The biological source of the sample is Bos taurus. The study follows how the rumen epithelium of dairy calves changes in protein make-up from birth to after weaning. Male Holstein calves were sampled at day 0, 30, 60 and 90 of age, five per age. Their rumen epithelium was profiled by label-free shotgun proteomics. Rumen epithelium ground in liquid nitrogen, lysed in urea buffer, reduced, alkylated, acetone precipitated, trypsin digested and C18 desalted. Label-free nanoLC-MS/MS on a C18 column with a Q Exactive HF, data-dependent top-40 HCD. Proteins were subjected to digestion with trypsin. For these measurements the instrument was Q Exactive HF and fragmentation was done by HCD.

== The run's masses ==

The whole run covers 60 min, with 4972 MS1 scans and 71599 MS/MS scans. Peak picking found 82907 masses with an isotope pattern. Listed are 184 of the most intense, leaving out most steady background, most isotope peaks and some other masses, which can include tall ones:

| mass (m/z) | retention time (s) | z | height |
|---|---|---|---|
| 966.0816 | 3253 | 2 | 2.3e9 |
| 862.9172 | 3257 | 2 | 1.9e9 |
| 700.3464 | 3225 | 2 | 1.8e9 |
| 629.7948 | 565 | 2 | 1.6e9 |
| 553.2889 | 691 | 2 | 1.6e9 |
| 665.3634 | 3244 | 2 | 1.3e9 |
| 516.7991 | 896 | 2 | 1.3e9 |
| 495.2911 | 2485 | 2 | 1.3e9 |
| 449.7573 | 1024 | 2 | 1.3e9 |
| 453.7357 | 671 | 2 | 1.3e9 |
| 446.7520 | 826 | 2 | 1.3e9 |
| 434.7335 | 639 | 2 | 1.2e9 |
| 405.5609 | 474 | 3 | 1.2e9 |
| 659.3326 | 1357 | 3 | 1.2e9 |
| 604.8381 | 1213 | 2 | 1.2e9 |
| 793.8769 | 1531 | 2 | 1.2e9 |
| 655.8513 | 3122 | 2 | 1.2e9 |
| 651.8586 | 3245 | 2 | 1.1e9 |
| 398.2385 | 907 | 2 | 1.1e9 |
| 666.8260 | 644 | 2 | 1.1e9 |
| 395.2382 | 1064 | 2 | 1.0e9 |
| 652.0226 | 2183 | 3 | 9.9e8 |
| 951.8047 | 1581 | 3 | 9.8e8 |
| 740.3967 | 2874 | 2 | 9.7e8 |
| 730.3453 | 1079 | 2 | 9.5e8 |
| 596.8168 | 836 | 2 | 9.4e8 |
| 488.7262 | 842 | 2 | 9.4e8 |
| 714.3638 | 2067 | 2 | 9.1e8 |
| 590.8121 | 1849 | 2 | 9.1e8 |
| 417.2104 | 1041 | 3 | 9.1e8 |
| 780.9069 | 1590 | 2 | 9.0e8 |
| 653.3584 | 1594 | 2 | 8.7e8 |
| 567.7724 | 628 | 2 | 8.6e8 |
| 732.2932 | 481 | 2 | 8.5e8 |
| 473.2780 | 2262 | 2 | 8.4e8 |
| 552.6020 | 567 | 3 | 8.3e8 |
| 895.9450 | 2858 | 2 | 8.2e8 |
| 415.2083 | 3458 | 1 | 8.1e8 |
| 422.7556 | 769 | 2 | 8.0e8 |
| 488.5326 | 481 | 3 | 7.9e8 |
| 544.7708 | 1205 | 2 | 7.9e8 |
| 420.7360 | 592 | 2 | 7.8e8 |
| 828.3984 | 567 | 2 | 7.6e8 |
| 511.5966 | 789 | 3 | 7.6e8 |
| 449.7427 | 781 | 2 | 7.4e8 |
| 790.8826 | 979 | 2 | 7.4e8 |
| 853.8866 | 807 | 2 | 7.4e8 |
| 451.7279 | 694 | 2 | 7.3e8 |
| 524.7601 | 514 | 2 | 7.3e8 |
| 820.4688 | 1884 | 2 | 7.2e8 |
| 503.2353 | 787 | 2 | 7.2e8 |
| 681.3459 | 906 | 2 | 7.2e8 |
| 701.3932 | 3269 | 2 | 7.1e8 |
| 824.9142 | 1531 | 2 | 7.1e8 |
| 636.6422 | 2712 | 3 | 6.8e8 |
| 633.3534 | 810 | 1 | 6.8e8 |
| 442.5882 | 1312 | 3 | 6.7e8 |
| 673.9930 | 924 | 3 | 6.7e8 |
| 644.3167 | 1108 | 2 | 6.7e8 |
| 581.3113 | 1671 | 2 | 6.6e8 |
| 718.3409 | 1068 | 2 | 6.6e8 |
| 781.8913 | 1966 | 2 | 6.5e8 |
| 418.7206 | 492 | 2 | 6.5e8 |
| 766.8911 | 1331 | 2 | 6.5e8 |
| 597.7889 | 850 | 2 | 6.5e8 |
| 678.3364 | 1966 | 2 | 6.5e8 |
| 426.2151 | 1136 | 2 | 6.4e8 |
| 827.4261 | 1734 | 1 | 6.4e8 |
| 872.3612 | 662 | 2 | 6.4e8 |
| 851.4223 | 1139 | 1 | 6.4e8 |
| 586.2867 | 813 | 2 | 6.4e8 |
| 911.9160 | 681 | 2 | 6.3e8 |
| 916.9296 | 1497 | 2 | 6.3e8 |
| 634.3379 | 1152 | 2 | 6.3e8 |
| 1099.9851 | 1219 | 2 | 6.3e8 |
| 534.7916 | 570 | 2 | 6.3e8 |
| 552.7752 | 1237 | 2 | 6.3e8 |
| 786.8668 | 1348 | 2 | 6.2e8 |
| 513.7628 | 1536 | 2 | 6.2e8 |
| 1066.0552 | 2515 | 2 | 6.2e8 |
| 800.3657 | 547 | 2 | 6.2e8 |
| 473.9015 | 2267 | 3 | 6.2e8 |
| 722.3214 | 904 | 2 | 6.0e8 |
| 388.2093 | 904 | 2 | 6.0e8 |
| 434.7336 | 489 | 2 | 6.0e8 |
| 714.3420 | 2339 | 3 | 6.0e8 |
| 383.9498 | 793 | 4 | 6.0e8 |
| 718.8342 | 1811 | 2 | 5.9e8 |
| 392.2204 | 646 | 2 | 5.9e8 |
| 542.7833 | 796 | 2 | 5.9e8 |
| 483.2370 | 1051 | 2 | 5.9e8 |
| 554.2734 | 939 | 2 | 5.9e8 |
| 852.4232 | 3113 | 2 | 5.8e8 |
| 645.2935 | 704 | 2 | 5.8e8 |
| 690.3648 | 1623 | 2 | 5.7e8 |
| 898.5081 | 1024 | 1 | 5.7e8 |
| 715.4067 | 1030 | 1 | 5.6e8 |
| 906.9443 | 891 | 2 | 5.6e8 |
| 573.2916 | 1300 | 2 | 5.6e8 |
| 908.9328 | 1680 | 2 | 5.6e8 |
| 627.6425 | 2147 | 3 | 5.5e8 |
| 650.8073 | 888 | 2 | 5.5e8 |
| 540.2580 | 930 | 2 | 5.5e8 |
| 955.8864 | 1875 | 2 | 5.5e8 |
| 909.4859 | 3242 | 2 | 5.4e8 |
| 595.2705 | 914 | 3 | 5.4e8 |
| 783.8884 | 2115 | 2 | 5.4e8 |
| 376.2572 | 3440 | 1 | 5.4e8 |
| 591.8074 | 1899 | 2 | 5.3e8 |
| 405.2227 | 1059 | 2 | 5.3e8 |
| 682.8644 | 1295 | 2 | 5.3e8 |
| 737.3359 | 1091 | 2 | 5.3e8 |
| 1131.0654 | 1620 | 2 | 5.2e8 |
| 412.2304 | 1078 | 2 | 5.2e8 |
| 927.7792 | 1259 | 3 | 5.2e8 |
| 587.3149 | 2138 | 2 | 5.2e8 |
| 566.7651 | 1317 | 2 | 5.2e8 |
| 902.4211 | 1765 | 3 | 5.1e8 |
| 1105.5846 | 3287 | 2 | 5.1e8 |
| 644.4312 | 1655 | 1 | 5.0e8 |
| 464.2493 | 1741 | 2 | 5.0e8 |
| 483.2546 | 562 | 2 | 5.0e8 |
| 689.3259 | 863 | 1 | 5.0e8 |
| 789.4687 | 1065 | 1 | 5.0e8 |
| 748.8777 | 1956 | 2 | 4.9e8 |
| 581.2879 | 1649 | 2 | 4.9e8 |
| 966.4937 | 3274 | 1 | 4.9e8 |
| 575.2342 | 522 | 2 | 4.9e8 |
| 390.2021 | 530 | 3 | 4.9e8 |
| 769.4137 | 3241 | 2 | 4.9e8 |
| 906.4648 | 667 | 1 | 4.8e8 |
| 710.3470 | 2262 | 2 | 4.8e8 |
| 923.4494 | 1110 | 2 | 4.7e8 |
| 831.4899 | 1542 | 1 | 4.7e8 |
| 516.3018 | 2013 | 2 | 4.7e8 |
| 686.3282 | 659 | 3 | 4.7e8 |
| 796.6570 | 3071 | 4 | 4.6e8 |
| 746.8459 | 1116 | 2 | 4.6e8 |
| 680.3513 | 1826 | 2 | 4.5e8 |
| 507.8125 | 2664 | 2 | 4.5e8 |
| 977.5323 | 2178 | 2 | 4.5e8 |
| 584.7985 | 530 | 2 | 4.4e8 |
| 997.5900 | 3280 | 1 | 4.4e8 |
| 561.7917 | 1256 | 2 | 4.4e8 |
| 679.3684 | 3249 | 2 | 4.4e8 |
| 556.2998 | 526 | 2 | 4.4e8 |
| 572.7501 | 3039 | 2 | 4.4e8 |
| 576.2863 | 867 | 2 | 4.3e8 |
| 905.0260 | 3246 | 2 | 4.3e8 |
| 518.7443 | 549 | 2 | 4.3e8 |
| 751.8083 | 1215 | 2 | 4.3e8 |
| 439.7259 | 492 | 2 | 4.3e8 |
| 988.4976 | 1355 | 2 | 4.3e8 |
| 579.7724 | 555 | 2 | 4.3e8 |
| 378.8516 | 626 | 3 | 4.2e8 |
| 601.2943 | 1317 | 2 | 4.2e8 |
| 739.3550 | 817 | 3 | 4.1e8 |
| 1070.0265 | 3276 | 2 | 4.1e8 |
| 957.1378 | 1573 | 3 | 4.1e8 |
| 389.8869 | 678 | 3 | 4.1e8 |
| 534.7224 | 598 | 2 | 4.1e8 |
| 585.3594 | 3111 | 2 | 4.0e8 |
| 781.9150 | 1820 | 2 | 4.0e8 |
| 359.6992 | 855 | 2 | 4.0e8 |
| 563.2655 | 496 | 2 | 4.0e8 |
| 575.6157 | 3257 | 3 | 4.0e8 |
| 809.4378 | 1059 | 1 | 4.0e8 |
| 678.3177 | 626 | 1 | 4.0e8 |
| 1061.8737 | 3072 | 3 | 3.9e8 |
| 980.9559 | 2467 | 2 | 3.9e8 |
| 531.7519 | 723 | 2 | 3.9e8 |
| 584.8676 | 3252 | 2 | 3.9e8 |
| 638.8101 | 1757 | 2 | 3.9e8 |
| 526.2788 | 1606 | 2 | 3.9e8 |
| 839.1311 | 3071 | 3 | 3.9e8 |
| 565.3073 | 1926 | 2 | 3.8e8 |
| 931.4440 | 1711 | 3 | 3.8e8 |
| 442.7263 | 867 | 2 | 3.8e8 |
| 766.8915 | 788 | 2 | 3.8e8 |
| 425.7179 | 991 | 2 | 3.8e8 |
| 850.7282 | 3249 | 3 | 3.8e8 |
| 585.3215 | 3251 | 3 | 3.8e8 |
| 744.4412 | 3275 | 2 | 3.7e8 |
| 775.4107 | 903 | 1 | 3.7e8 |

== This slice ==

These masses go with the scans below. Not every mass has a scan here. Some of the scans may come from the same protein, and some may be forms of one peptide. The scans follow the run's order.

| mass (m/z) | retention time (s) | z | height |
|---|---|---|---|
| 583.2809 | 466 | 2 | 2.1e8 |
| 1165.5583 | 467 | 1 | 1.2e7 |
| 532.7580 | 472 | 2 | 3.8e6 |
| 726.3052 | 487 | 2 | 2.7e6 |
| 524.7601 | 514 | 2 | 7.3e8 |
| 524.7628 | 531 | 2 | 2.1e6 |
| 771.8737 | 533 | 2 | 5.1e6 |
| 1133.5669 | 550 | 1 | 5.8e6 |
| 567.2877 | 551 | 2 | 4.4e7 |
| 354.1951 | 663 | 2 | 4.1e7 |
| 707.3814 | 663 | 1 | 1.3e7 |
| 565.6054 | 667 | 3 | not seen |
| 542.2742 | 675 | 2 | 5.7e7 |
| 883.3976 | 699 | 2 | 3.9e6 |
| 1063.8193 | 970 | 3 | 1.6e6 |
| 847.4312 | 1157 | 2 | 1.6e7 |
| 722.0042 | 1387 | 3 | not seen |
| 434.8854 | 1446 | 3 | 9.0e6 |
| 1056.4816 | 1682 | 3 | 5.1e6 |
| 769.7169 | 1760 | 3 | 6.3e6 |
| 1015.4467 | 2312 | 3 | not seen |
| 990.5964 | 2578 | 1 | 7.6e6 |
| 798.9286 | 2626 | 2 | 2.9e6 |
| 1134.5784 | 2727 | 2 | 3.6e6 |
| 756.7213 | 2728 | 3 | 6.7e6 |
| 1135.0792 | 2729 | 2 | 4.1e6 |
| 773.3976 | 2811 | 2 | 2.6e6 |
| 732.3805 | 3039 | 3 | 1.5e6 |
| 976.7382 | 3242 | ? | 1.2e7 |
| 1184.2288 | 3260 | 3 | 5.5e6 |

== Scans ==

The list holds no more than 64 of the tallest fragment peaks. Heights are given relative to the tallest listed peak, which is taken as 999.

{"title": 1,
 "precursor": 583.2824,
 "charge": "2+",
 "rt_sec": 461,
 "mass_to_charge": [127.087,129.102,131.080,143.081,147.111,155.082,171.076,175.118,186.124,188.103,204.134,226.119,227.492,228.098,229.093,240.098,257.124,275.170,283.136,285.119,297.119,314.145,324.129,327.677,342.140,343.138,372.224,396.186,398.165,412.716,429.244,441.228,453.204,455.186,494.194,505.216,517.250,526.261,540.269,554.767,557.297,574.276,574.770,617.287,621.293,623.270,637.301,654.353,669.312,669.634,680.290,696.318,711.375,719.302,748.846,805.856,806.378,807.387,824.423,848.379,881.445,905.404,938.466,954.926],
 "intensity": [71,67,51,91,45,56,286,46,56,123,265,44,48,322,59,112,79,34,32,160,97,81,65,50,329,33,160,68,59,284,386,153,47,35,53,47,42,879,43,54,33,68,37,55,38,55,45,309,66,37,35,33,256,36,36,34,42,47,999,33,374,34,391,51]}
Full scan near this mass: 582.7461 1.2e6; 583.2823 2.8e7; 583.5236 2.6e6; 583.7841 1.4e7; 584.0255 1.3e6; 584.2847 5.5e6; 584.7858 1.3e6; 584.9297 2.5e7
Ion assignments:
- y1+ +K, 147.111
- y2+ +G, 204.134
- y3+ +A, 275.170
- y4+ +P, 372.224
- y5+ +G, 429.244
- y6+ +Q, 557.297
- y7+ +P, 654.353
- y7++, 327.677
- y8+ +G, 711.375
- y9+ +P(+15.99), 824.423
- y9++, 412.716
- y10+ +G, 881.445
- y10++, 441.228
- y11+ +G, 938.466
- y12++ +P(+15.99), 526.261
- y13++ +G, 554.767
- b3+ +GGP(+15.99), 228.098
- b4+ +G, 285.119
- b5+ +G, 342.140
- b6+ +P(+15.99), 455.186
- y1-H2O+, 129.102
- y2-H2O+, 186.124
- b5-H2O+, 324.129
- b7-H2O+, 494.194
- b9-H2O+, 719.302
- a4+, 257.124
- a5+, 314.145
- p-H2O++, 574.276
- p-NH3++, 574.770
- internal-GP-CO, 127.087
- internal-GP(+15.99)-CO, 143.081
- internal-GP, 155.082
- internal-GP(+15.99), 171.076
- internal-PQ, 226.119
- internal-P(+15.99)GPQ, 396.186
- internal-P(+15.99)GGP(+15.99)G, 398.165
Suggested sequence: GGP(+15.99)GGP(+15.99)GPQGPAGK
ID confidence: 90%
Close rivals: none found

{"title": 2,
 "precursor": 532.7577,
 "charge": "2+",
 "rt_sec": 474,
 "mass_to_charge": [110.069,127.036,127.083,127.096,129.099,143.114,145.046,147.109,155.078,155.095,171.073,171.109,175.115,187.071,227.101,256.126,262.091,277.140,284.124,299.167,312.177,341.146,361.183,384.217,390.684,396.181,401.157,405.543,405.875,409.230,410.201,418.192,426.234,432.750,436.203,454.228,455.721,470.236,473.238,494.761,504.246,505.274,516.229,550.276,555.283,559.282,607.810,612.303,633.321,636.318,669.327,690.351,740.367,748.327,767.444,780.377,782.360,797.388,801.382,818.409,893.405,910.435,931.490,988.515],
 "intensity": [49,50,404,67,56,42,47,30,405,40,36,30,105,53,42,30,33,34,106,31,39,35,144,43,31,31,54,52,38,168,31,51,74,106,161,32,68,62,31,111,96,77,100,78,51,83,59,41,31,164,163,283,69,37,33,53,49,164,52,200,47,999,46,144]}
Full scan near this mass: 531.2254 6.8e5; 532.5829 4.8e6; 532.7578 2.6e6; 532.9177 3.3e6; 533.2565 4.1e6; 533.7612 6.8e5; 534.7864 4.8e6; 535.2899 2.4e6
Ion assignments:
- y1+ +R, 175.115
- y5+, 555.283
- y6+ +G, 612.303
- y7+ +G, 669.327
- y8+ +A, 740.367
- y9+ +G, 797.388
- y10+ +P(+15.99), 910.435
- y10++, 455.721
- y11++ +P, 504.246
- b2+ +GP, 155.078
- b5+ +P(+15.99)GA, 396.181
- y9-NH3++, 390.684
- y10-NH3+, 893.405
- internal-GP(+15.99)P(+15.99), 284.124
- internal-GGP(+15.99)P(+15.99), 341.146
Suggested sequence: GPP(+15.99)GAGGP(+15.99)P(+15.99)GPR
ID confidence: 35%
Close rivals: GPP(+15.99)GAGGPP(+15.99)GP(+15.99)R [35%]; none of these [30%]
The fragments leave the site open.

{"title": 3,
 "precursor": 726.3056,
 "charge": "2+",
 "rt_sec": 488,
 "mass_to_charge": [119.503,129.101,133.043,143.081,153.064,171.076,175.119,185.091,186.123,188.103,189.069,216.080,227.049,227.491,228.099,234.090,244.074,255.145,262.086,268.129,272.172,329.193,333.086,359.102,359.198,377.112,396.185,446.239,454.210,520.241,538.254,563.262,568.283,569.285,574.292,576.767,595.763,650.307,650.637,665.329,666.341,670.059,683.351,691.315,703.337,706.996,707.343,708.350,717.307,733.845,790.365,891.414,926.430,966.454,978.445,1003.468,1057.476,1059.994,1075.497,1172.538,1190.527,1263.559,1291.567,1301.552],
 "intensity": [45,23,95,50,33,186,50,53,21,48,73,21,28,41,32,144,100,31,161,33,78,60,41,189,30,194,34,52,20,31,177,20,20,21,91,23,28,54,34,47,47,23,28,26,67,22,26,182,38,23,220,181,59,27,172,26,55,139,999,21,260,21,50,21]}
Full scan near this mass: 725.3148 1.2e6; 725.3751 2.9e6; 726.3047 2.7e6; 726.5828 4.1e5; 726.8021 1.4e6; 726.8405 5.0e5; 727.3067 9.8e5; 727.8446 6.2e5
Ion assignments:
- y1+ +R, 175.119
- y2+ +P, 272.172
- y3+ +S, 359.198
- y4+ +S, 446.239
- y5+ +Q, 574.292
- y6+ +E, 703.337
- y7+ +S, 790.365
- y8+ +T, 891.414
- y9+ +S, 978.445
- y10+ +P, 1075.497
- y10++, 538.254
- y11+ +D, 1190.527
- y11++, 595.763
- y12+ +T, 1291.567
- b2+ +C(+57.02)T, 262.086
- b3+ +D, 377.112
- y2-NH3+, 255.145
- y10-H2O+, 1057.476
- b2-H2O+, 244.074
- b3-H2O+, 359.102
- a1+, 133.043
- a2+, 234.090
- p-H2O++, 717.307
- internal-PS, 185.091
Suggested sequence: C(+57.02)TDPSTSEQSSPR
ID confidence: 99%
Close rivals: none found

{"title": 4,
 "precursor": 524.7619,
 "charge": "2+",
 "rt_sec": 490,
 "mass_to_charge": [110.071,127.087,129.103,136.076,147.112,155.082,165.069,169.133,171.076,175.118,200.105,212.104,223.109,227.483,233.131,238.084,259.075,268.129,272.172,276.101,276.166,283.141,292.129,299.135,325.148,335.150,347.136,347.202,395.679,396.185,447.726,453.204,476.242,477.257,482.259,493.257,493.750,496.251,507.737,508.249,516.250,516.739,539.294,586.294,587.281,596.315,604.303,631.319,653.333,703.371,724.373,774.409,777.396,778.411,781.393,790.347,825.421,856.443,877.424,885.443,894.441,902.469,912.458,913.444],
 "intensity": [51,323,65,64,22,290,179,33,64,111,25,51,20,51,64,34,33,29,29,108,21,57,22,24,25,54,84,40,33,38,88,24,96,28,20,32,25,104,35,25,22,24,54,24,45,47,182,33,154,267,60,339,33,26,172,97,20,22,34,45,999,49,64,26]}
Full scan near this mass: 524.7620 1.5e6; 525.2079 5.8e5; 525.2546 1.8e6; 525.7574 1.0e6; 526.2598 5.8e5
Ion assignments:
- y1+ +R, 175.118
- y2+ +P, 272.172
- y5+ +PP(+15.99)G, 539.294
- y6+ +G, 596.315
- y7+ +G, 653.333
- y8+ +A, 724.373
- y9+ +G, 781.393
- y10+ +P(+15.99), 894.441
- y10++, 447.726
- y11++ +P, 496.251
- b2+ +GP, 155.082
- b3+ +P(+15.99), 268.129
- b4+ +G, 325.148
- b5+ +A, 396.185
- b6+ +G, 453.204
- y10-NH3+, 877.424
- a2+, 127.087
- p-NH3++, 516.250
- internal-P(+15.99)G, 171.076
- internal-GGP, 212.104
- internal-AGGP, 283.141
- internal-P(+15.99)GAG, 299.135
Suggested sequence: GPP(+15.99)GAGGPP(+15.99)GPR
ID confidence: 70%
Close rivals: none of these [30%]

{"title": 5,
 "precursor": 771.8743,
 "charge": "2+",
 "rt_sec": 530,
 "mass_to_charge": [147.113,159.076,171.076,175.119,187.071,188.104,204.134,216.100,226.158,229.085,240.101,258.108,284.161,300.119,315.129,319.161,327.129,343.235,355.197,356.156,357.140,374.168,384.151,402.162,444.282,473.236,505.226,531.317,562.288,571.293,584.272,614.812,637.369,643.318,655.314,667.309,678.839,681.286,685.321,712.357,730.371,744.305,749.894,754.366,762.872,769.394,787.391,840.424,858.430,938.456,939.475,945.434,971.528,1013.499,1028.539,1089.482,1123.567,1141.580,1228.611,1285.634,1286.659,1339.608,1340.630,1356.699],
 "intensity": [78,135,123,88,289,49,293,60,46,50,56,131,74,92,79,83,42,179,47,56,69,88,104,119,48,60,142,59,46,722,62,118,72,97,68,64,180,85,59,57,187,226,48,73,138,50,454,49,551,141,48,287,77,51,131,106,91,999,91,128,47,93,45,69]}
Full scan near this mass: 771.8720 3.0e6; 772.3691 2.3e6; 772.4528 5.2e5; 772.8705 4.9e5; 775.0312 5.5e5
Ion assignments:
- y1+ +K, 147.113
- y2+ +G, 204.134
- y3+ +D, 319.161
- y5+ +GE, 505.226
- y7+ +PK, 730.371
- y8+ +G, 787.391
- y9+ +A, 858.430
- y11+ +GI, 1028.539
- y12+ +P(+15.99), 1141.580
- y12++, 571.293
- y13+ +S, 1228.611
- y13++, 614.812
- y14+ +G, 1285.634
- y14++, 643.318
- y15++ +A, 678.839
- b2+ +GE, 187.071
- b3+ +A, 258.108
- b4+ +G, 315.129
- b5+ +S, 402.162
- b8+ +P(+15.99)GI, 685.321
- b15+, 1339.608
- y7-H2O+, 712.357
- y9-H2O+, 840.424
- y12-H2O+, 1123.567
- y12-H2O++, 562.288
- b3-H2O+, 240.101
- b5-H2O+, 384.151
- b8-H2O+, 667.309
- a2+, 159.076
- a5+, 374.168
- p-H2O++, 762.872
- internal-P(+15.99)G, 171.076
- internal-AGS, 216.100
- internal-P(+15.99)GI, 284.161
- internal-P(+15.99)GIA, 355.197
Suggested sequence: GEAGSP(+15.99)GIAGPKGEDGK
ID confidence: 90%
Close rivals: none found

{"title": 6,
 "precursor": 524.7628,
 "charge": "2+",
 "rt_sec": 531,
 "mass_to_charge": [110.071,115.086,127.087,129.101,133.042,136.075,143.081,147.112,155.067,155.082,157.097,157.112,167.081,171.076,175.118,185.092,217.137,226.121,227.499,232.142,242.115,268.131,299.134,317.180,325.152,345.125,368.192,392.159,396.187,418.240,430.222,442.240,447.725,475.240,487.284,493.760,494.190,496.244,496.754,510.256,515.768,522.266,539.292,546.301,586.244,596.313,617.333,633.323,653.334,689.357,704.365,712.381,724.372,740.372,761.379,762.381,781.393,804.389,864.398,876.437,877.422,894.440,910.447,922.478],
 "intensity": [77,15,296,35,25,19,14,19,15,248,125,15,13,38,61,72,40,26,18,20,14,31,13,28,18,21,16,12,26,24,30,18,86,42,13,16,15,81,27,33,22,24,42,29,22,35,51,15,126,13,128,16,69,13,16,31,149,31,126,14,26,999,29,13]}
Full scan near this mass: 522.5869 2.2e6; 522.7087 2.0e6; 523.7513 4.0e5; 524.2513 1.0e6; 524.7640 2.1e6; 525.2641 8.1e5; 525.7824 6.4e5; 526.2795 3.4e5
Ion assignments:
- y1+ +R, 175.118
- y4+ +P(+15.99)GP, 442.240
- y5+ +P, 539.292
- y6+ +G, 596.313
- y7+ +G, 653.334
- y8+ +A, 724.372
- y9+ +G, 781.393
- y10+ +P(+15.99), 894.440
- y10++, 447.725
- b2+ +GP, 155.082
- b3+ +P(+15.99), 268.131
- b4+ +G, 325.152
- b5+ +A, 396.187
- y5-NH3+, 522.266
- y10-NH3+, 877.422
- a2+, 127.087
- a5+, 368.192
- internal-P(+15.99)G-CO, 143.081
- internal-P(+15.99)G, 171.076
- internal-P(+15.99)GA, 242.115
- internal-P(+15.99)GAG, 299.134
Suggested sequence: GPP(+15.99)GAGGPP(+15.99)GPR
ID confidence: 70%
Close rivals: none of these [30%]

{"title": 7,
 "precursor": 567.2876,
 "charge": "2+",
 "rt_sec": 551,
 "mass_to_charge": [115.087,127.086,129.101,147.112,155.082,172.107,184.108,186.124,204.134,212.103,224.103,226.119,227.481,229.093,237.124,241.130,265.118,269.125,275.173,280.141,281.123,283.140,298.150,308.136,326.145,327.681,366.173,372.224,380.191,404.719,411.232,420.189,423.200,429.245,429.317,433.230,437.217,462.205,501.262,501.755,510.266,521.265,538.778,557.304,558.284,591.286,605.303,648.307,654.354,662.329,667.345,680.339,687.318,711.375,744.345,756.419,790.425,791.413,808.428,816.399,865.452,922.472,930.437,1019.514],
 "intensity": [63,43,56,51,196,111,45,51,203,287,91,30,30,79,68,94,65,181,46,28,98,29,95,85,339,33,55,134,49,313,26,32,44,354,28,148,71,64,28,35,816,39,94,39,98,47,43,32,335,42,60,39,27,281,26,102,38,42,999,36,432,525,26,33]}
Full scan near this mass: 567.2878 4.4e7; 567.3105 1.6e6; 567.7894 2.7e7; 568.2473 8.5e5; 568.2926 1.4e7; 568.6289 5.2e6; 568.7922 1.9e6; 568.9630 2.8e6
Against scan 1, this peptide measures about 31.99 Da lighter. The peaks in common include scan 1's y2+, y3+, y4+, y5+, y6+, y7+, y7++ and y8+. Shifted by that mass, divided by the ion's charge: that scan's b6+ to 423.200, y12++ to 510.266, y13++ to 538.778.
Ion assignments:
- y1+ +K, 147.112
- y2+ +G, 204.134
- y3+ +A, 275.173
- y4+ +P, 372.224
- y5+ +G, 429.245
- y6+ +Q, 557.304
- y7+ +P, 654.354
- y7++, 327.681
- y8+ +G, 711.375
- y9+ +P, 808.428
- y9++, 404.719
- y10+ +G, 865.452
- y10++, 433.230
- y11+ +G, 922.472
- y12+ +P, 1019.514
- y12++, 510.266
- y13++ +G, 538.778
- b3+ +GGP, 212.103
- b4+ +G, 269.125
- b5+ +G, 326.145
- b6+ +P, 423.200
- b12+, 930.437
- y1-H2O+, 129.101
- y2-H2O+, 186.124
- y9-NH3+, 791.413
- y12-NH3++, 501.755
- b5-H2O+, 308.136
- b7-H2O+, 462.205
- b9-H2O+, 687.318
- b10-H2O+, 744.345
- a3+, 184.108
- a4+, 241.130
- a5+, 298.150
- p-H2O++, 558.284
- internal-GP-CO, 127.086
- internal-GP, 155.082
- internal-PQ, 226.119
- internal-GPQ, 283.140
- internal-PGPQ, 380.191
- internal-PGPQG, 437.217
Suggested sequence: GGPGGPGPQGPAGK
ID confidence: 99%
Close rivals: none found

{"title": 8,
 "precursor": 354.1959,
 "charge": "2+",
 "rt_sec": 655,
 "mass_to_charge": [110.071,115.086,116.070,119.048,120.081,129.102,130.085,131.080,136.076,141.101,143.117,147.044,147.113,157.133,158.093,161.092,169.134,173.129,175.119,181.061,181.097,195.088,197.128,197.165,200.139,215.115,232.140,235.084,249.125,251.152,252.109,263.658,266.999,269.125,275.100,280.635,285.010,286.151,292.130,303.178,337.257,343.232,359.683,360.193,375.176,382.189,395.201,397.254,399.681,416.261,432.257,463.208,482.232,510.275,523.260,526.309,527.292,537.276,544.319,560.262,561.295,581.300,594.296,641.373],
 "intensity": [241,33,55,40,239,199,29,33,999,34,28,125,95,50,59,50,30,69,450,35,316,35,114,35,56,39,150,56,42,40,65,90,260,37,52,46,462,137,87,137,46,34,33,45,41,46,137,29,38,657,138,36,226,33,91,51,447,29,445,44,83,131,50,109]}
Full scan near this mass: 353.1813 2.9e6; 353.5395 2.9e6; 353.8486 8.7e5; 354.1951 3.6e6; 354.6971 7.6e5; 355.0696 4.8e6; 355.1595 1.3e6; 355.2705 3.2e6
Ion assignments:
- y1+ +R, 175.119
- y2+ +G, 232.140
- y3+ +A, 303.178
- y4+ +G, 360.193
- y5+ +Y, 523.260
- y6+ +A, 594.296
- y1-NH3+, 158.093
- y2-NH3+, 215.115
- y3-NH3+, 286.151
- a2+, 157.133
- internal-AYG, 292.130
- imm. Y, 136.076
Suggested sequence: LAYGAGR
ID confidence: 99%
Close rivals: none found

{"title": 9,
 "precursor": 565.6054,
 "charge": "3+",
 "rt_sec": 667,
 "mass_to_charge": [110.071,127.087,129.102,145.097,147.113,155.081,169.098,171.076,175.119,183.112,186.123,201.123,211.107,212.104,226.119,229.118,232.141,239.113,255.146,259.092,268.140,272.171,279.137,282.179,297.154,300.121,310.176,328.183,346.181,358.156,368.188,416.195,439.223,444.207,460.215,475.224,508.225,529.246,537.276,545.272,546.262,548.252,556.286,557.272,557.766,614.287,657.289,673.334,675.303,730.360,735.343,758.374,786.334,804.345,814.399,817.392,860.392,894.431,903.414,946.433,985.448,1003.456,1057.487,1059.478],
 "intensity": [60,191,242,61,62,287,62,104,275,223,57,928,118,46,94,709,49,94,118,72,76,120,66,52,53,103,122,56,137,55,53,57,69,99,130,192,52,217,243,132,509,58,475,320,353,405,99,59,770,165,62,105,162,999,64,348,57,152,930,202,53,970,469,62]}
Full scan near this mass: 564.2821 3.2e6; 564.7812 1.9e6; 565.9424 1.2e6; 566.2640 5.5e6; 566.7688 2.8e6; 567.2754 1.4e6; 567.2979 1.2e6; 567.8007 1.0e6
Ion assignments: no assignments
Suggested sequence: none found

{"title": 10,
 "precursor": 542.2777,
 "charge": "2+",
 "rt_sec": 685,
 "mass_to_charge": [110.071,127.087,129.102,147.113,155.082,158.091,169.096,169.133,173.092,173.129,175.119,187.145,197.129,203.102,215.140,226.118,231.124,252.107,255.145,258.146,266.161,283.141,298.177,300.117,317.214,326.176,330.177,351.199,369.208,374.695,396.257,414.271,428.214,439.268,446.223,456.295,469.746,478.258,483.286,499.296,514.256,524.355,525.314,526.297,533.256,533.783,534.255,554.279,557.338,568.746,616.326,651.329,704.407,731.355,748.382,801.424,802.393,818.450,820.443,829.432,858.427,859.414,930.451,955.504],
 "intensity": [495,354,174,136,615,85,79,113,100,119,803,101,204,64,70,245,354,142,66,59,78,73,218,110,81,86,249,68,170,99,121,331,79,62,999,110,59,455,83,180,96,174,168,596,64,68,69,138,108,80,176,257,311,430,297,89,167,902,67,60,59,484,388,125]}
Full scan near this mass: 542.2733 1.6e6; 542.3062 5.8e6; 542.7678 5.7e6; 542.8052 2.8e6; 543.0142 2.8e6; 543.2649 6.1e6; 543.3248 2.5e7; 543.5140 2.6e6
Ion assignments:
- y1+ +K, 147.113
- y4+ +P(+15.99)GE, 446.223
- y6+ +GL, 616.326
- y8+ +AN, 801.424
- y9+ +G, 858.427
- b2+ +GP, 155.082
- b3+ +A, 226.118
- b4+ +G, 283.141
- y1-H2O+, 129.102
- y2-H2O+, 258.146
- y4-H2O+, 428.214
- a2+, 127.087
- a4+, 255.145
- internal-P(+15.99)GE, 300.117
Suggested sequence: GPAGANGLP(+15.99)GEK
ID confidence: 70%
Close rivals: none of these [30%]

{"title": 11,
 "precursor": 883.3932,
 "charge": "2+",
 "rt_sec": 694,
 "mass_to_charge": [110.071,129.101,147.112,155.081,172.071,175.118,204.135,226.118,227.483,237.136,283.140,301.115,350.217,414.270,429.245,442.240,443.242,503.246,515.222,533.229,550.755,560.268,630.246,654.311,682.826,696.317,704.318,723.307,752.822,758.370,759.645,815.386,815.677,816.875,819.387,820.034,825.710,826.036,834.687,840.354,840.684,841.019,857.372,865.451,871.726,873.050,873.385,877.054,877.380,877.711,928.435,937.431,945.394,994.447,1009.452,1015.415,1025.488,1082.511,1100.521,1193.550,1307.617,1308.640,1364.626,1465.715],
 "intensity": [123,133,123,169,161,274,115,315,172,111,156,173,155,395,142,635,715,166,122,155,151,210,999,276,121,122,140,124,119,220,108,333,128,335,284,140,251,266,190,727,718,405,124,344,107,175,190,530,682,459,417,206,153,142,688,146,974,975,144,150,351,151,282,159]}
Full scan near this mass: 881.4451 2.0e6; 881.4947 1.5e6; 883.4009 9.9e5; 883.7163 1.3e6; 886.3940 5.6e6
Ion assignments:
- y1+ +K, 147.112
- y5+, 503.246
- y6+ +G, 560.268
- y8+ +PT, 758.370
- y9+ +G, 815.386
- y10+ +P(+15.99), 928.435
- y11+ +P, 1025.488
- y12+ +G, 1082.511
- y14+ +PQ, 1307.617
- y14++, 654.311
- y15+ +G, 1364.626
- y15++, 682.826
- b2+ +NG, 172.071
- b3+ +E, 301.115
- y1-H2O+, 129.101
- y13-NH3+, 1193.550
- b8-H2O+, 723.307
- internal-GPQ, 283.140
Suggested sequence: NGETGPQGPP(+15.99)GPTGPSGDK
ID confidence: 90%
Close rivals: none found

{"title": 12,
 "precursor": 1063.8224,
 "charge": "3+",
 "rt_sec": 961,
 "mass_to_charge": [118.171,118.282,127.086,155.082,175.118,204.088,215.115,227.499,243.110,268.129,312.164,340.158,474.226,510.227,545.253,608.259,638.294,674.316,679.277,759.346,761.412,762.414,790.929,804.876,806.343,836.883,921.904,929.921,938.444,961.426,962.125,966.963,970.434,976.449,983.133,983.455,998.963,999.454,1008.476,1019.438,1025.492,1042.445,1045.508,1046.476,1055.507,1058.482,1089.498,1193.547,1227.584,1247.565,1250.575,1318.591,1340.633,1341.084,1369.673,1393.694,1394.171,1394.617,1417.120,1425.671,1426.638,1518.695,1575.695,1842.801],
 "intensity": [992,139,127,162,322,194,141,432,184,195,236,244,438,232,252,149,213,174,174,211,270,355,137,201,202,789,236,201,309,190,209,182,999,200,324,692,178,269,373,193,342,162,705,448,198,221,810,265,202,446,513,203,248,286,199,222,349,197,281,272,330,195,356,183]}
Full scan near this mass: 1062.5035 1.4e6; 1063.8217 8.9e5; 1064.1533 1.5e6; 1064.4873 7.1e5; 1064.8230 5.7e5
Ion assignments:
- y1+ +R, 175.118
- y4+ +P(+15.99)GE, 474.226
- y7+ +QGM(+15.99), 806.343
- y9+ +GL, 976.449
- y10+ +P(+15.99), 1089.498
- y10++, 545.253
- y12+ +GT, 1247.565
- y13+ +A, 1318.591
- y16+ +P(+15.99)GS, 1575.695
- y17++ +P, 836.883
- y19+ +P(+15.99)G, 1842.801
- y19++, 921.904
- y20++ +P, 970.434
- y21++ +G, 998.963
- y29++, 1340.633
- y31++ +P(+15.99)G, 1425.671
- b4+, 243.110
- b5+ +P, 340.158
- b7+ +P(+15.99)G, 510.227
- b15+, 1193.547
- b16+ +G, 1250.575
- b17++ +P, 674.316
- b19++ +P(+15.99)G, 759.346
- y10-CH4SO+, 1025.492
- y17-CH4SO++, 804.876
- y20-CH4SO++, 938.444
- y20-H2O++, 961.426
- y31-NH3++, 1417.120
- a4+, 215.115
- a5+, 312.164
- internal-GP-CO, 127.086
- internal-GP, 155.082
- internal-GPP(+15.99), 268.129
Suggested sequence: GGAGPP(+15.99)GP(+15.99)EGGKGAAGPP(+15.99)GPP(+15.99)GSAGTP(+15.99)GLQGM(+15.99)P(+15.99)GER
ID confidence: 35%
Close rivals: none of these [65%]

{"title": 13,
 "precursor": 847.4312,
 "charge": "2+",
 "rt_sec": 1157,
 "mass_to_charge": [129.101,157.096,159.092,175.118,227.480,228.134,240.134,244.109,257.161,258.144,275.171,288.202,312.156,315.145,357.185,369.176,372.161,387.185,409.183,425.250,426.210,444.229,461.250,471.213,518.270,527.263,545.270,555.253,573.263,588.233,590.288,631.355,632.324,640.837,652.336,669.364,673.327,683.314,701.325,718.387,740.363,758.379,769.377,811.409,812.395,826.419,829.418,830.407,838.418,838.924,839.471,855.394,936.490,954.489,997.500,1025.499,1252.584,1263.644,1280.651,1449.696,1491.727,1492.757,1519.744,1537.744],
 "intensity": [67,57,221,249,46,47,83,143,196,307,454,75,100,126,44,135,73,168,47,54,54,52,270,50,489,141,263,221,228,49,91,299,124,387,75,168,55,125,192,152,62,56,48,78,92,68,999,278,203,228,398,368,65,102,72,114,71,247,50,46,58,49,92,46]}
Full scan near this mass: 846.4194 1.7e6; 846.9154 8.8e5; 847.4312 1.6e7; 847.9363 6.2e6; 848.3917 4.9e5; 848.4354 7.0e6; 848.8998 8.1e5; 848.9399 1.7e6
Ion assignments:
- y1+ +R, 175.118
- y2+ +L, 288.202
- y7+, 669.364
- y9+ +GL, 839.471
- y10+ +D, 954.489
- y13+ +P(+15.99)GR, 1280.651
- y13++, 640.837
- y16+ +AGE, 1537.744
- y16++, 769.377
- b2+ +GV, 157.096
- b3+ +A, 228.134
- b8+, 740.363
- b9+ +D, 855.394
- b11+ +GL, 1025.499
- b14+ +P(+15.99)GG, 1252.584
- b17+ +PGL, 1519.744
- y4-NH3+, 425.250
- y7-NH3+, 652.336
- y10-H2O+, 936.490
- y13-NH3+, 1263.644
- y13-NH3++, 632.324
- y15-NH3+, 1449.696
- a2+, 129.101
- a11+, 997.500
- p-H2O++, 838.418
- p-NH3++, 838.924
Suggested sequence: GVAGEP(+15.99)GRDGLP(+15.99)GGPGLR
ID confidence: 70%
Close rivals: none of these [30%]

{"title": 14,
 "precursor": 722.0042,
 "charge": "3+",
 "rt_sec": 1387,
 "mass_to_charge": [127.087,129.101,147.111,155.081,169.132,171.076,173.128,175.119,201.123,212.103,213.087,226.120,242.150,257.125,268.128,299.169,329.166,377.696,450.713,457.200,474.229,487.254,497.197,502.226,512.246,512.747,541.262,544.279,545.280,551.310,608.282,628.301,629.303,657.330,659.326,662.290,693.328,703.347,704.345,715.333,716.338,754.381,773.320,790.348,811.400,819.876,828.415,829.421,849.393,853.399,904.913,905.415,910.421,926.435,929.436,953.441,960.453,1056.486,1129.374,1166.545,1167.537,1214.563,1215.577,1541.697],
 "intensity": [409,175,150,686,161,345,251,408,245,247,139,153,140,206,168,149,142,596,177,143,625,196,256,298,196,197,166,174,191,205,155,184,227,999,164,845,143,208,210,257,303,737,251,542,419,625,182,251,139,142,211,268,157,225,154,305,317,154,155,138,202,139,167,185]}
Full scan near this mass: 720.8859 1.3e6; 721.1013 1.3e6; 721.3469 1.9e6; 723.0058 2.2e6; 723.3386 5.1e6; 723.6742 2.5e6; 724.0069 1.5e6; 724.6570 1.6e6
Ion assignments:
- y1+ +R, 175.119
- y4+ +P(+15.99)GE, 474.229
- y6+ +GM, 662.290
- y7+ +Q, 790.348
- y9+ +GL, 960.453
- y12+ +GTP, 1215.577
- y18++, 849.393
- b4+, 257.125
- y4-NH3+, 457.200
- y7-NH3+, 773.320
- internal-AGP, 226.120
- internal-GPP(+15.99), 268.128
- internal-GLQ, 299.169
Suggested sequence: GAAGPP(+15.99)GPP(+15.99)GSAGTPGLQGMP(+15.99)GER
ID confidence: 30%
Close rivals: none of these [70%]

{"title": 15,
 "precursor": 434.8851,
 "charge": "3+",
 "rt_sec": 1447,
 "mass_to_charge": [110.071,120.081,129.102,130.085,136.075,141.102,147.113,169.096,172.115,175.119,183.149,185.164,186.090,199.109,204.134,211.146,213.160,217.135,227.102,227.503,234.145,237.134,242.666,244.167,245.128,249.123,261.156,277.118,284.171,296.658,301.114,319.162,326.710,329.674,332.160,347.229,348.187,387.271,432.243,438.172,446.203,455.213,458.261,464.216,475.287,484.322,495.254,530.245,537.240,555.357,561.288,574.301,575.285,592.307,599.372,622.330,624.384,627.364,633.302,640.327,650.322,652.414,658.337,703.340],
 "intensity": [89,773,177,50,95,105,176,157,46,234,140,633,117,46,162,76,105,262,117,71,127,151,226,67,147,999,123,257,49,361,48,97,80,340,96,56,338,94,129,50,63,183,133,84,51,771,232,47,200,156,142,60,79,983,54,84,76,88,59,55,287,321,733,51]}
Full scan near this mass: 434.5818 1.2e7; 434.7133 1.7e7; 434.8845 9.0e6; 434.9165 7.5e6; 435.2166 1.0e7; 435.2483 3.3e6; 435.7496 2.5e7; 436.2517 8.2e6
Ion assignments:
- y1+ +K, 147.113
- y2+ +S, 234.145
- y3+ +L, 347.229
- y4+ +Q, 475.287
- y1-H2O+, 129.102
- y1-NH3+, 130.085
- y4-NH3+, 458.261
- imm. F, 120.081
- imm. Y, 136.075
Suggested sequence: FKEEYMQLSK
ID confidence: 90%
Close rivals: none found
Apparently also in the isolation window: VHNEGLPAPIVR [z=3] - y1+ 175.119, b2+ 237.134, y3+ 387.271, y4+ 484.322, b5+ 537.240, y5+ 555.357, b6+ 650.322, y6+ 652.414

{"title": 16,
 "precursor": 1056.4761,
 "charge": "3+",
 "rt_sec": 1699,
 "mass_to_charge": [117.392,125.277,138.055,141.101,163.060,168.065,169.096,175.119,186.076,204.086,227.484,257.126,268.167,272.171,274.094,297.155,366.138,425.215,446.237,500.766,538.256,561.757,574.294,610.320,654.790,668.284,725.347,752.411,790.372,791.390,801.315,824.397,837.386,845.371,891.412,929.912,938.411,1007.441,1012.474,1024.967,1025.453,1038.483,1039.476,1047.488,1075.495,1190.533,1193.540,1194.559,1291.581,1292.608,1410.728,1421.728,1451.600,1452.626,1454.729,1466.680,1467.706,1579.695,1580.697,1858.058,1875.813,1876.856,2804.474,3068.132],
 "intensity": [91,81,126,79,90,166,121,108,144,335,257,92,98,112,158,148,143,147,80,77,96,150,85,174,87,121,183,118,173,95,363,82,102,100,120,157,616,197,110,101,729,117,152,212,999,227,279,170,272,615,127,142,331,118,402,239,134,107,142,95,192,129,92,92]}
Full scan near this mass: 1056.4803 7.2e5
Compared with scan 3, the neutral mass is about 1715.81 Da heavier. Recurring here: scan 3's y4+, y5+, y7+, y8+, y10+, y10++, y11+ and y12+.
Ion assignments:
- y1+ +R, 175.119
- y2+ +P, 272.171
- y4+ +SS, 446.237
- y5+ +Q, 574.294
- y7+ +SE, 790.372
- y8+ +T, 891.412
- y10+ +PS, 1075.495
- y10++, 538.256
- y11+ +D, 1190.533
- y12+ +T, 1291.581
- y13+ +C(+57.02), 1451.600
- y17+, 1875.813
- y17++, 938.411
- b6+, 610.320
- b7+ +D, 725.347
- b10+ +QGD, 1025.453
- b12+ +PA, 1193.540
- b13+ +V, 1292.608
- b18+, 1876.856
- y15-H2O++, 845.371
- y17-NH3++, 929.912
- b10-H2O+, 1007.441
- internal-PA-CO, 141.101
- internal-PA, 169.096
- internal-QQ, 257.126
- internal-PAV, 268.167
- internal-PAQ, 297.155
- internal-PAQQ, 425.215
Suggested sequence: PGVLQDDQGDPAVPAQQC(+57.02)TDPSTSEQSSPR
ID confidence: 98%
Close rivals: none found

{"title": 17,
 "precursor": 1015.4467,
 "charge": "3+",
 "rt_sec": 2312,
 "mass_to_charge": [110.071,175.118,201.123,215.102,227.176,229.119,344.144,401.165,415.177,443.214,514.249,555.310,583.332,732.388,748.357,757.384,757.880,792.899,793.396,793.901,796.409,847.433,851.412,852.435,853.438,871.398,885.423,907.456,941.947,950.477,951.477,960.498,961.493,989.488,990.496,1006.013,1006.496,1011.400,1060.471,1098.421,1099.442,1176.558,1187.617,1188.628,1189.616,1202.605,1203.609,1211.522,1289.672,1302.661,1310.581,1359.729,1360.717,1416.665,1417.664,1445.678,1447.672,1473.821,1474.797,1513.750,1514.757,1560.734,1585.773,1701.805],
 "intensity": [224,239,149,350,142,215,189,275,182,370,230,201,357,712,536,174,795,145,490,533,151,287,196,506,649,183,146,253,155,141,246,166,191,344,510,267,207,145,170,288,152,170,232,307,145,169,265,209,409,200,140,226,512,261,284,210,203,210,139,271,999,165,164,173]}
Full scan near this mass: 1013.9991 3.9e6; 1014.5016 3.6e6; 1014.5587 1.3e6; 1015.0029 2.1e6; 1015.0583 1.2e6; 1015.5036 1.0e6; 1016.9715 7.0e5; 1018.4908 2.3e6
Ion assignments:
- y1+ +R, 175.118
- y8+, 748.357
- y9+ +V, 847.433
- y10+ +L, 960.498
- y14+, 1416.665
- y16+ +GS, 1560.734
- b2+ +SI, 201.123
- y10+ isotope, 961.493
- y14+ isotope, 1417.664
Suggested sequence: SIAQSSDGNM(+15.99)GSEAMGSPDEDLVGADVSSGR isolated at M+2
ID confidence: 30%
Close rivals: SIAQSSDGNMGSEAM(+15.99)GSPDEDLVGADVSSGR isolated at M+2 [25%]; none of these [45%]
The fragments leave the site open.

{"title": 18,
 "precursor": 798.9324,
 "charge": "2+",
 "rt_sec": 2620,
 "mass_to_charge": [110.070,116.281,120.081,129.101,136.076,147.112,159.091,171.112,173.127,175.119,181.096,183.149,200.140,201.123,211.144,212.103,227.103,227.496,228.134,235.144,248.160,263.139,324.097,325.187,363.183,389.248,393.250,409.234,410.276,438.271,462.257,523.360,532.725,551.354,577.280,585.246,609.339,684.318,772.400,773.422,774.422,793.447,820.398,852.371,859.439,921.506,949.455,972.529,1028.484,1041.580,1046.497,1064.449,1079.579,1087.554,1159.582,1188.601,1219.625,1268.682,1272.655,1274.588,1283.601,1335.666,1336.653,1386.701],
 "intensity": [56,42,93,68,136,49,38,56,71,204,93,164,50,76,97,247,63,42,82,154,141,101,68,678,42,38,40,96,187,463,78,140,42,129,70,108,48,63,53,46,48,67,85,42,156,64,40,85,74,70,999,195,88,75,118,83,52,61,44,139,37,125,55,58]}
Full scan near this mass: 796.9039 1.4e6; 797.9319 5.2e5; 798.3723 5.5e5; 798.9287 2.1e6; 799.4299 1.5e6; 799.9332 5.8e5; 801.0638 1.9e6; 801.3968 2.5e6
Ion assignments:
- y1+ +K, 147.112
- y2+ +T, 248.160
- y3+ +D, 363.183
- y4+ +V, 462.257
- y5+ +D, 577.280
- y8+ +GSV, 820.398
- y9+ +E, 949.455
- y10+ +P, 1046.497
- y11+ +L, 1159.582
- y12+ +L, 1272.655
- y13+ +N, 1386.701
- b2+ +IP, 211.144
- b3+ +N, 325.187
- b4+ +L, 438.271
- b5+ +L, 551.354
- b9+, 921.506
- y1-H2O+, 129.101
- y10-H2O+, 1028.484
- a2+, 183.149
- a4+, 410.276
- a5+, 523.360
- internal-NL-CO, 200.140
- internal-PN, 212.103
- internal-PE, 227.103
- internal-NL, 228.134
- internal-PEGSVD, 585.246
Suggested sequence: IPNLLPEGSVDVDTK
ID confidence: 99%
Close rivals: none found

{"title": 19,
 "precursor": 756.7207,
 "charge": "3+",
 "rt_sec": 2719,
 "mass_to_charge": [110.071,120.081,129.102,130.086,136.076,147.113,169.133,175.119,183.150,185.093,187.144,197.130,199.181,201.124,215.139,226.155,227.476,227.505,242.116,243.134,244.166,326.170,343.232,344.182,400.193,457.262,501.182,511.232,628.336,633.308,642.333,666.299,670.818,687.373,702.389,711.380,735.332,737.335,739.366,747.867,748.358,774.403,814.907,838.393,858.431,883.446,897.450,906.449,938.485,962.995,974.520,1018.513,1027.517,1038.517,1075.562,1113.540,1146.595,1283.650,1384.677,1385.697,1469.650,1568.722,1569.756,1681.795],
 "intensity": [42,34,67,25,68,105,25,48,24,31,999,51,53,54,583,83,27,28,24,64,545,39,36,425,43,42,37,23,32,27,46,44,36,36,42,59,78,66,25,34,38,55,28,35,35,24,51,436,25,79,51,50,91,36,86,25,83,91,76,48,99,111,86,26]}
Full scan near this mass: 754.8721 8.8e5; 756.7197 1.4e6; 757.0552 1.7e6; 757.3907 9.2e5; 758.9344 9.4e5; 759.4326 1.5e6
Ion assignments:
- y1+ +K, 147.113
- y2+ +P, 244.166
- y3+ +V, 343.232
- y7+, 687.373
- y8+ +S, 774.403
- y10+ +SL, 974.520
- y11+ +T, 1075.562
- y12+ +A, 1146.595
- y13+ +H, 1283.650
- y13++, 642.333
- y18++, 906.449
- y19++ +L, 962.995
- y20++ +E, 1027.517
- b2+ +TL, 215.139
- b3+ +E, 344.182
- b4+ +L, 457.262
- y1-H2O+, 129.102
- y1-NH3+, 130.086
- y2-H2O+, 226.155
- y18-H2O++, 897.450
- y20-H2O++, 1018.513
- b2-H2O+, 197.130
- b3-H2O+, 326.170
- a2+, 187.144
- internal-PS, 185.093
- internal-SL, 201.124
- internal-PSG, 242.116
- internal-LE, 243.134
- internal-PSGWTH, 666.299
- imm. H, 110.071
Suggested sequence: TLELPSGWTHATSLSSAGEVPK
ID confidence: 99%
Close rivals: none found

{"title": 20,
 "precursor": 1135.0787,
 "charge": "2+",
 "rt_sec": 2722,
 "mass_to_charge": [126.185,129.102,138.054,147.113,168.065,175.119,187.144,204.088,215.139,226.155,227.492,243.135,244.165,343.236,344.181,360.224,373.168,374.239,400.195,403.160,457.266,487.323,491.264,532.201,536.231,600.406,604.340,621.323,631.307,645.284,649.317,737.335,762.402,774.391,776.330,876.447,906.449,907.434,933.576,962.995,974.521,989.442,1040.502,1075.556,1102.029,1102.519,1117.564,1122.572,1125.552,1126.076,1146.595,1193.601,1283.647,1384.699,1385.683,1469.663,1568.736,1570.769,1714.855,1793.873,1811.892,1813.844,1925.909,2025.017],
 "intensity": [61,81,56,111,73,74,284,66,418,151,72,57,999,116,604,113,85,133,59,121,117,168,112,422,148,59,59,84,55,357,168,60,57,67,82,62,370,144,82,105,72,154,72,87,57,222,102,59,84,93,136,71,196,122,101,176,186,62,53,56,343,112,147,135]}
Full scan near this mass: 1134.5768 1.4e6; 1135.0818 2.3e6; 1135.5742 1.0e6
Ion assignments:
- y1+ +K, 147.113
- y2+ +P, 244.165
- y3+ +V, 343.236
- y8+, 774.391
- y10+ +SL, 974.521
- y11+ +T, 1075.556
- y12+ +A, 1146.595
- y13+ +H, 1283.647
- y14+ +T, 1384.699
- y15+ +W, 1570.769
- y17+ +SG, 1714.855
- y18+ +P, 1811.892
- y18++, 906.449
- y19++ +L, 962.995
- b2+ +TL, 215.139
- b3+ +E, 344.181
- b4+ +L, 457.266
- b10+, 1122.572
- b11+ +A, 1193.601
- b19+, 1925.909
- b20+ +V, 2025.017
- y1-H2O+, 129.102
- y2-H2O+, 226.155
- y18-H2O+, 1793.873
- a2+, 187.144
- p-H2O++, 1125.552
- p-NH3++, 1126.076
- internal-LE, 243.135
Suggested sequence: TLELPSGWTHATSLSSAGEVPK isolated at M+1
ID confidence: 99%
Close rivals: none found

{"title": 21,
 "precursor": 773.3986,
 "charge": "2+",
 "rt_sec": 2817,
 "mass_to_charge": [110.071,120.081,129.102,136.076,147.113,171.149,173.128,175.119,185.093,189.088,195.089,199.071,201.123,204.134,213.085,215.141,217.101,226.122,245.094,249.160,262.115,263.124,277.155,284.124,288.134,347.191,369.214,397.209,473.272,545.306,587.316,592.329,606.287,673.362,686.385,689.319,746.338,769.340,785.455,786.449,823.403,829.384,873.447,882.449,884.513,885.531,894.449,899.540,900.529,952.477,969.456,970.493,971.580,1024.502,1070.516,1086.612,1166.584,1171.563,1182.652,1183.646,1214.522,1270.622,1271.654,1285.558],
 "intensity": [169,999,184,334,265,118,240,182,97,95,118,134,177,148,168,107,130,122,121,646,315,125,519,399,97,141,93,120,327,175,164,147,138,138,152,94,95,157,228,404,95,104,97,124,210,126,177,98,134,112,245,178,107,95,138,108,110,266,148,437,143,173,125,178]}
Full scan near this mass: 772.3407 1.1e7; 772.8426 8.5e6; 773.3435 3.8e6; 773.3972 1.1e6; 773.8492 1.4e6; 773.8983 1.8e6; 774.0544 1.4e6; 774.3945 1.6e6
Ion assignments:
- y1+ +K, 147.113
- y2+ +G, 204.134
- y6+, 545.306
- y7+ +Q, 673.362
- y8+ +L, 786.449
- y9+ +I, 899.540
- y12+ +PDA, 1182.652
- b8+, 873.447
- y1-H2O+, 129.102
- b2-H2O+, 199.071
- a2+, 189.088
- internal-PDA, 284.124
- internal-PDAI, 397.209
- imm. F, 120.081
Suggested sequence: DTFPDAILQAQAAGK
ID confidence: 99%
Close rivals: none found

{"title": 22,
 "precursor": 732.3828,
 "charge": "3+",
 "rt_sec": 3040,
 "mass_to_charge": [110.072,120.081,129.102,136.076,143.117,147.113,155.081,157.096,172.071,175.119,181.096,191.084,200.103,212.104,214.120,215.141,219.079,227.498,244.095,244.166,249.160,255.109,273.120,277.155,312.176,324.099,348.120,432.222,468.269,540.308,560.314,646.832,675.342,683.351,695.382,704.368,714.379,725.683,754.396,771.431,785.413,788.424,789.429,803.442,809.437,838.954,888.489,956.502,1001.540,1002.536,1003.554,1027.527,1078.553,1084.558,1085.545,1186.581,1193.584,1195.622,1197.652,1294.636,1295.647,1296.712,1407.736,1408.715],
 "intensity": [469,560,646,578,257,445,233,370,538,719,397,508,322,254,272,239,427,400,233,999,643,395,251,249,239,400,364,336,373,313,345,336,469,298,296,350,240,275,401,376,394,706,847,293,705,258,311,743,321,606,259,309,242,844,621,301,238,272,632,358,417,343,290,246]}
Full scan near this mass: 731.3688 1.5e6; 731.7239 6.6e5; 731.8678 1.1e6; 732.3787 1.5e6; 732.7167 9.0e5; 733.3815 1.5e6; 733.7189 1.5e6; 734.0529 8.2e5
Ion assignments:
- y1+ +R, 175.119
- y2+ +H, 312.176
- y4+ +GV, 468.269
- y6+ +QV, 695.382
- y7+ +N, 809.437
- y8+ +F, 956.502
- y9+ +Q, 1084.558
- y10+ +L, 1197.652
- y11+ +V, 1296.712
- b2+ +GN, 172.071
- b3+ +T, 273.120
- y12-NH3+, 1407.736
- y12-NH3++, 704.368
- b3-H2O+, 255.109
- imm. H, 110.072
- imm. F, 120.081
Suggested sequence: GNTADQIAQVLQFNQVGVHR
ID confidence: 99%
Close rivals: none found

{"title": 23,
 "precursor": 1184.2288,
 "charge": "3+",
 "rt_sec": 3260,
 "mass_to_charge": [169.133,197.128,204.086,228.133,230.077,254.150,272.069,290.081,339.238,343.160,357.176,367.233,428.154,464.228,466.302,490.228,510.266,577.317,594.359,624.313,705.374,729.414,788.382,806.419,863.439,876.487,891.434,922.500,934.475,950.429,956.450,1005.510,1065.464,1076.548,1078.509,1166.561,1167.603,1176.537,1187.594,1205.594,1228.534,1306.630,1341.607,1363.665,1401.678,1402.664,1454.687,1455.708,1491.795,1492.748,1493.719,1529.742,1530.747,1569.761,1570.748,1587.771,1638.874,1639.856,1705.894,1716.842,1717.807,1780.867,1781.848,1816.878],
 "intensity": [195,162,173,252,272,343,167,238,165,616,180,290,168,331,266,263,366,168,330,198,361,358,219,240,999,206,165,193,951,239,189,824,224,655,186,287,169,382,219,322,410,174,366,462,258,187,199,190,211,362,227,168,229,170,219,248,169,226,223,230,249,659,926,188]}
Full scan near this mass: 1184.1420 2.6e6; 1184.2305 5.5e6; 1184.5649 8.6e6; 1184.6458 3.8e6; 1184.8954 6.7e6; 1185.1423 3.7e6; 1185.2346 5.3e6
Ion assignments:
- y4+, 464.228
- y5+ +I, 577.317
- y7+ +GA, 705.374
- y8+ +T, 806.419
- y9+ +G, 863.439
- y10+ +A, 934.475
- y11+ +A, 1005.510
- y12+ +A, 1076.548
- y13+ +E, 1205.594
- y14+ +T, 1306.630
- y15+ +G, 1363.665
- b2+ +ND, 230.077
- b3+ +L, 343.160
- b4+ +F, 490.228
- b12+, 1401.678
- b14+ +SV, 1587.771
- y13-H2O+, 1187.594
- b14-H2O+, 1569.761
- b14-NH3+, 1570.748
Suggested sequence: NDLFLSEVFHQASVEVNEEGTEAAAGTGAIMTGR
ID confidence: 99%
Close rivals: none found

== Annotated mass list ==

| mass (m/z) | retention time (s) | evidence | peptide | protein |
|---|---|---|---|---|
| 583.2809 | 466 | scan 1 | GGP(+15.99)GGP(+15.99)GPQGPAGK | COL3A1 |
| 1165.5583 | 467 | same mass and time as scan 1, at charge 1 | GGP(+15.99)GGP(+15.99)GPQGPAGK | COL3A1 |
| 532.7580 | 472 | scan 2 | GPP(+15.99)GAGGP(+15.99)P(+15.99)GPR (only a guess) | COL3A1, if the peptide is right |
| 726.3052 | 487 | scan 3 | C(+57.02)TDPSTSEQSSPR | ZNF185 |
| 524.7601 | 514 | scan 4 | GPP(+15.99)GAGGPP(+15.99)GPR (uncertain) | COL3A1, if the peptide is right |
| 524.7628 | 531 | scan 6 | GPP(+15.99)GAGGPP(+15.99)GPR (uncertain) | COL3A1, if the peptide is right |
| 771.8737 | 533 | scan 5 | GEAGSP(+15.99)GIAGPKGEDGK | COL3A1 |
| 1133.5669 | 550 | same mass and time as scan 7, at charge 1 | GGPGGPGPQGPAGK | COL3A1 |
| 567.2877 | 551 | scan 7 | GGPGGPGPQGPAGK | COL3A1 |
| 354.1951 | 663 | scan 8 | LAYGAGR | DDI2 |
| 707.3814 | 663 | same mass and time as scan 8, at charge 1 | LAYGAGR | DDI2 |
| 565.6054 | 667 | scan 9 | not assigned | - |
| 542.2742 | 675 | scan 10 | GPAGANGLP(+15.99)GEK (uncertain) | COL3A1, if the peptide is right |
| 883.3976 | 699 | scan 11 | NGETGPQGPP(+15.99)GPTGPSGDK | COL3A1 |
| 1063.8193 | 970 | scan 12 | GGAGPP(+15.99)GP(+15.99)EGGKGAAGPP(+15.99)GPP(+15.99)GSAGTP(+15.99)GLQGM(+15.99)P(+15.99)GER (only a guess) | COL3A1, if the peptide is right |
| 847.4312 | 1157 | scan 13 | GVAGEP(+15.99)GRDGLP(+15.99)GGPGLR (uncertain) | COL3A1 (or a close relative), if the peptide is right |
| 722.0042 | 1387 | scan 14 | GAAGPP(+15.99)GPP(+15.99)GSAGTPGLQGMP(+15.99)GER (only a guess) | COL3A1, if the peptide is right |
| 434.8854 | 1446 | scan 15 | FKEEYMQLSK | Uncharacterized protein (F1MG91) |
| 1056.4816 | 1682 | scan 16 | PGVLQDDQGDPAVPAQQC(+57.02)TDPSTSEQSSPR | ZNF185 |
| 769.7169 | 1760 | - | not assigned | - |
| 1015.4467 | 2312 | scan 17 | SIAQSSDGNM(+15.99)GSEAMGSPDEDLVGADVSSGR isolated at M+2 (only a guess) | ZNF185, if the peptide is right |
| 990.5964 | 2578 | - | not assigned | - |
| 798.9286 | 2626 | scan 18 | IPNLLPEGSVDVDTK | Uncharacterized protein (F1MG91) |
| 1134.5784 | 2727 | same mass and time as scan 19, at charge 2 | TLELPSGWTHATSLSSAGEVPK | ZNF185 |
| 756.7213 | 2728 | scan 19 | TLELPSGWTHATSLSSAGEVPK | ZNF185 |
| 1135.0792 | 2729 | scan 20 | TLELPSGWTHATSLSSAGEVPK isolated at M+1 | ZNF185 |
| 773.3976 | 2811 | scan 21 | DTFPDAILQAQAAGK | Uncharacterized protein (F1MG91) |
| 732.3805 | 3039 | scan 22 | GNTADQIAQVLQFNQVGVHR | a variant or close relative of Uncharacterized protein (F1MG91) |
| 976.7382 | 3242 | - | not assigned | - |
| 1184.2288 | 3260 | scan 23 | NDLFLSEVFHQASVEVNEEGTEAAAGTGAIMTGR | Uncharacterized protein (F1MG91) |

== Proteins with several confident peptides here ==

- Scans 1, 5, 7 and 11: 3 peptides of Collagen alpha-1(III) chain (COL3A1, P04258). These scans cover residues 294-310 and 441-473 of its 1049 residues. Scans 2, 4, 6, 10, 12, 13 and 14 may belong here too.
- Scans 3, 16, 19 and 20: 3 peptides of Zinc finger protein 185 with LIM domain (ZNF185, A0A3Q1MPD6). These scans cover residues 55-76, 442-454 and 490-519 of its 687 residues. Scan 17 may belong here too.
- Scans 15, 18, 21, 22 and 23: 5 peptides of Uncharacterized protein (LOC281376, F1MG91) or of its close relatives.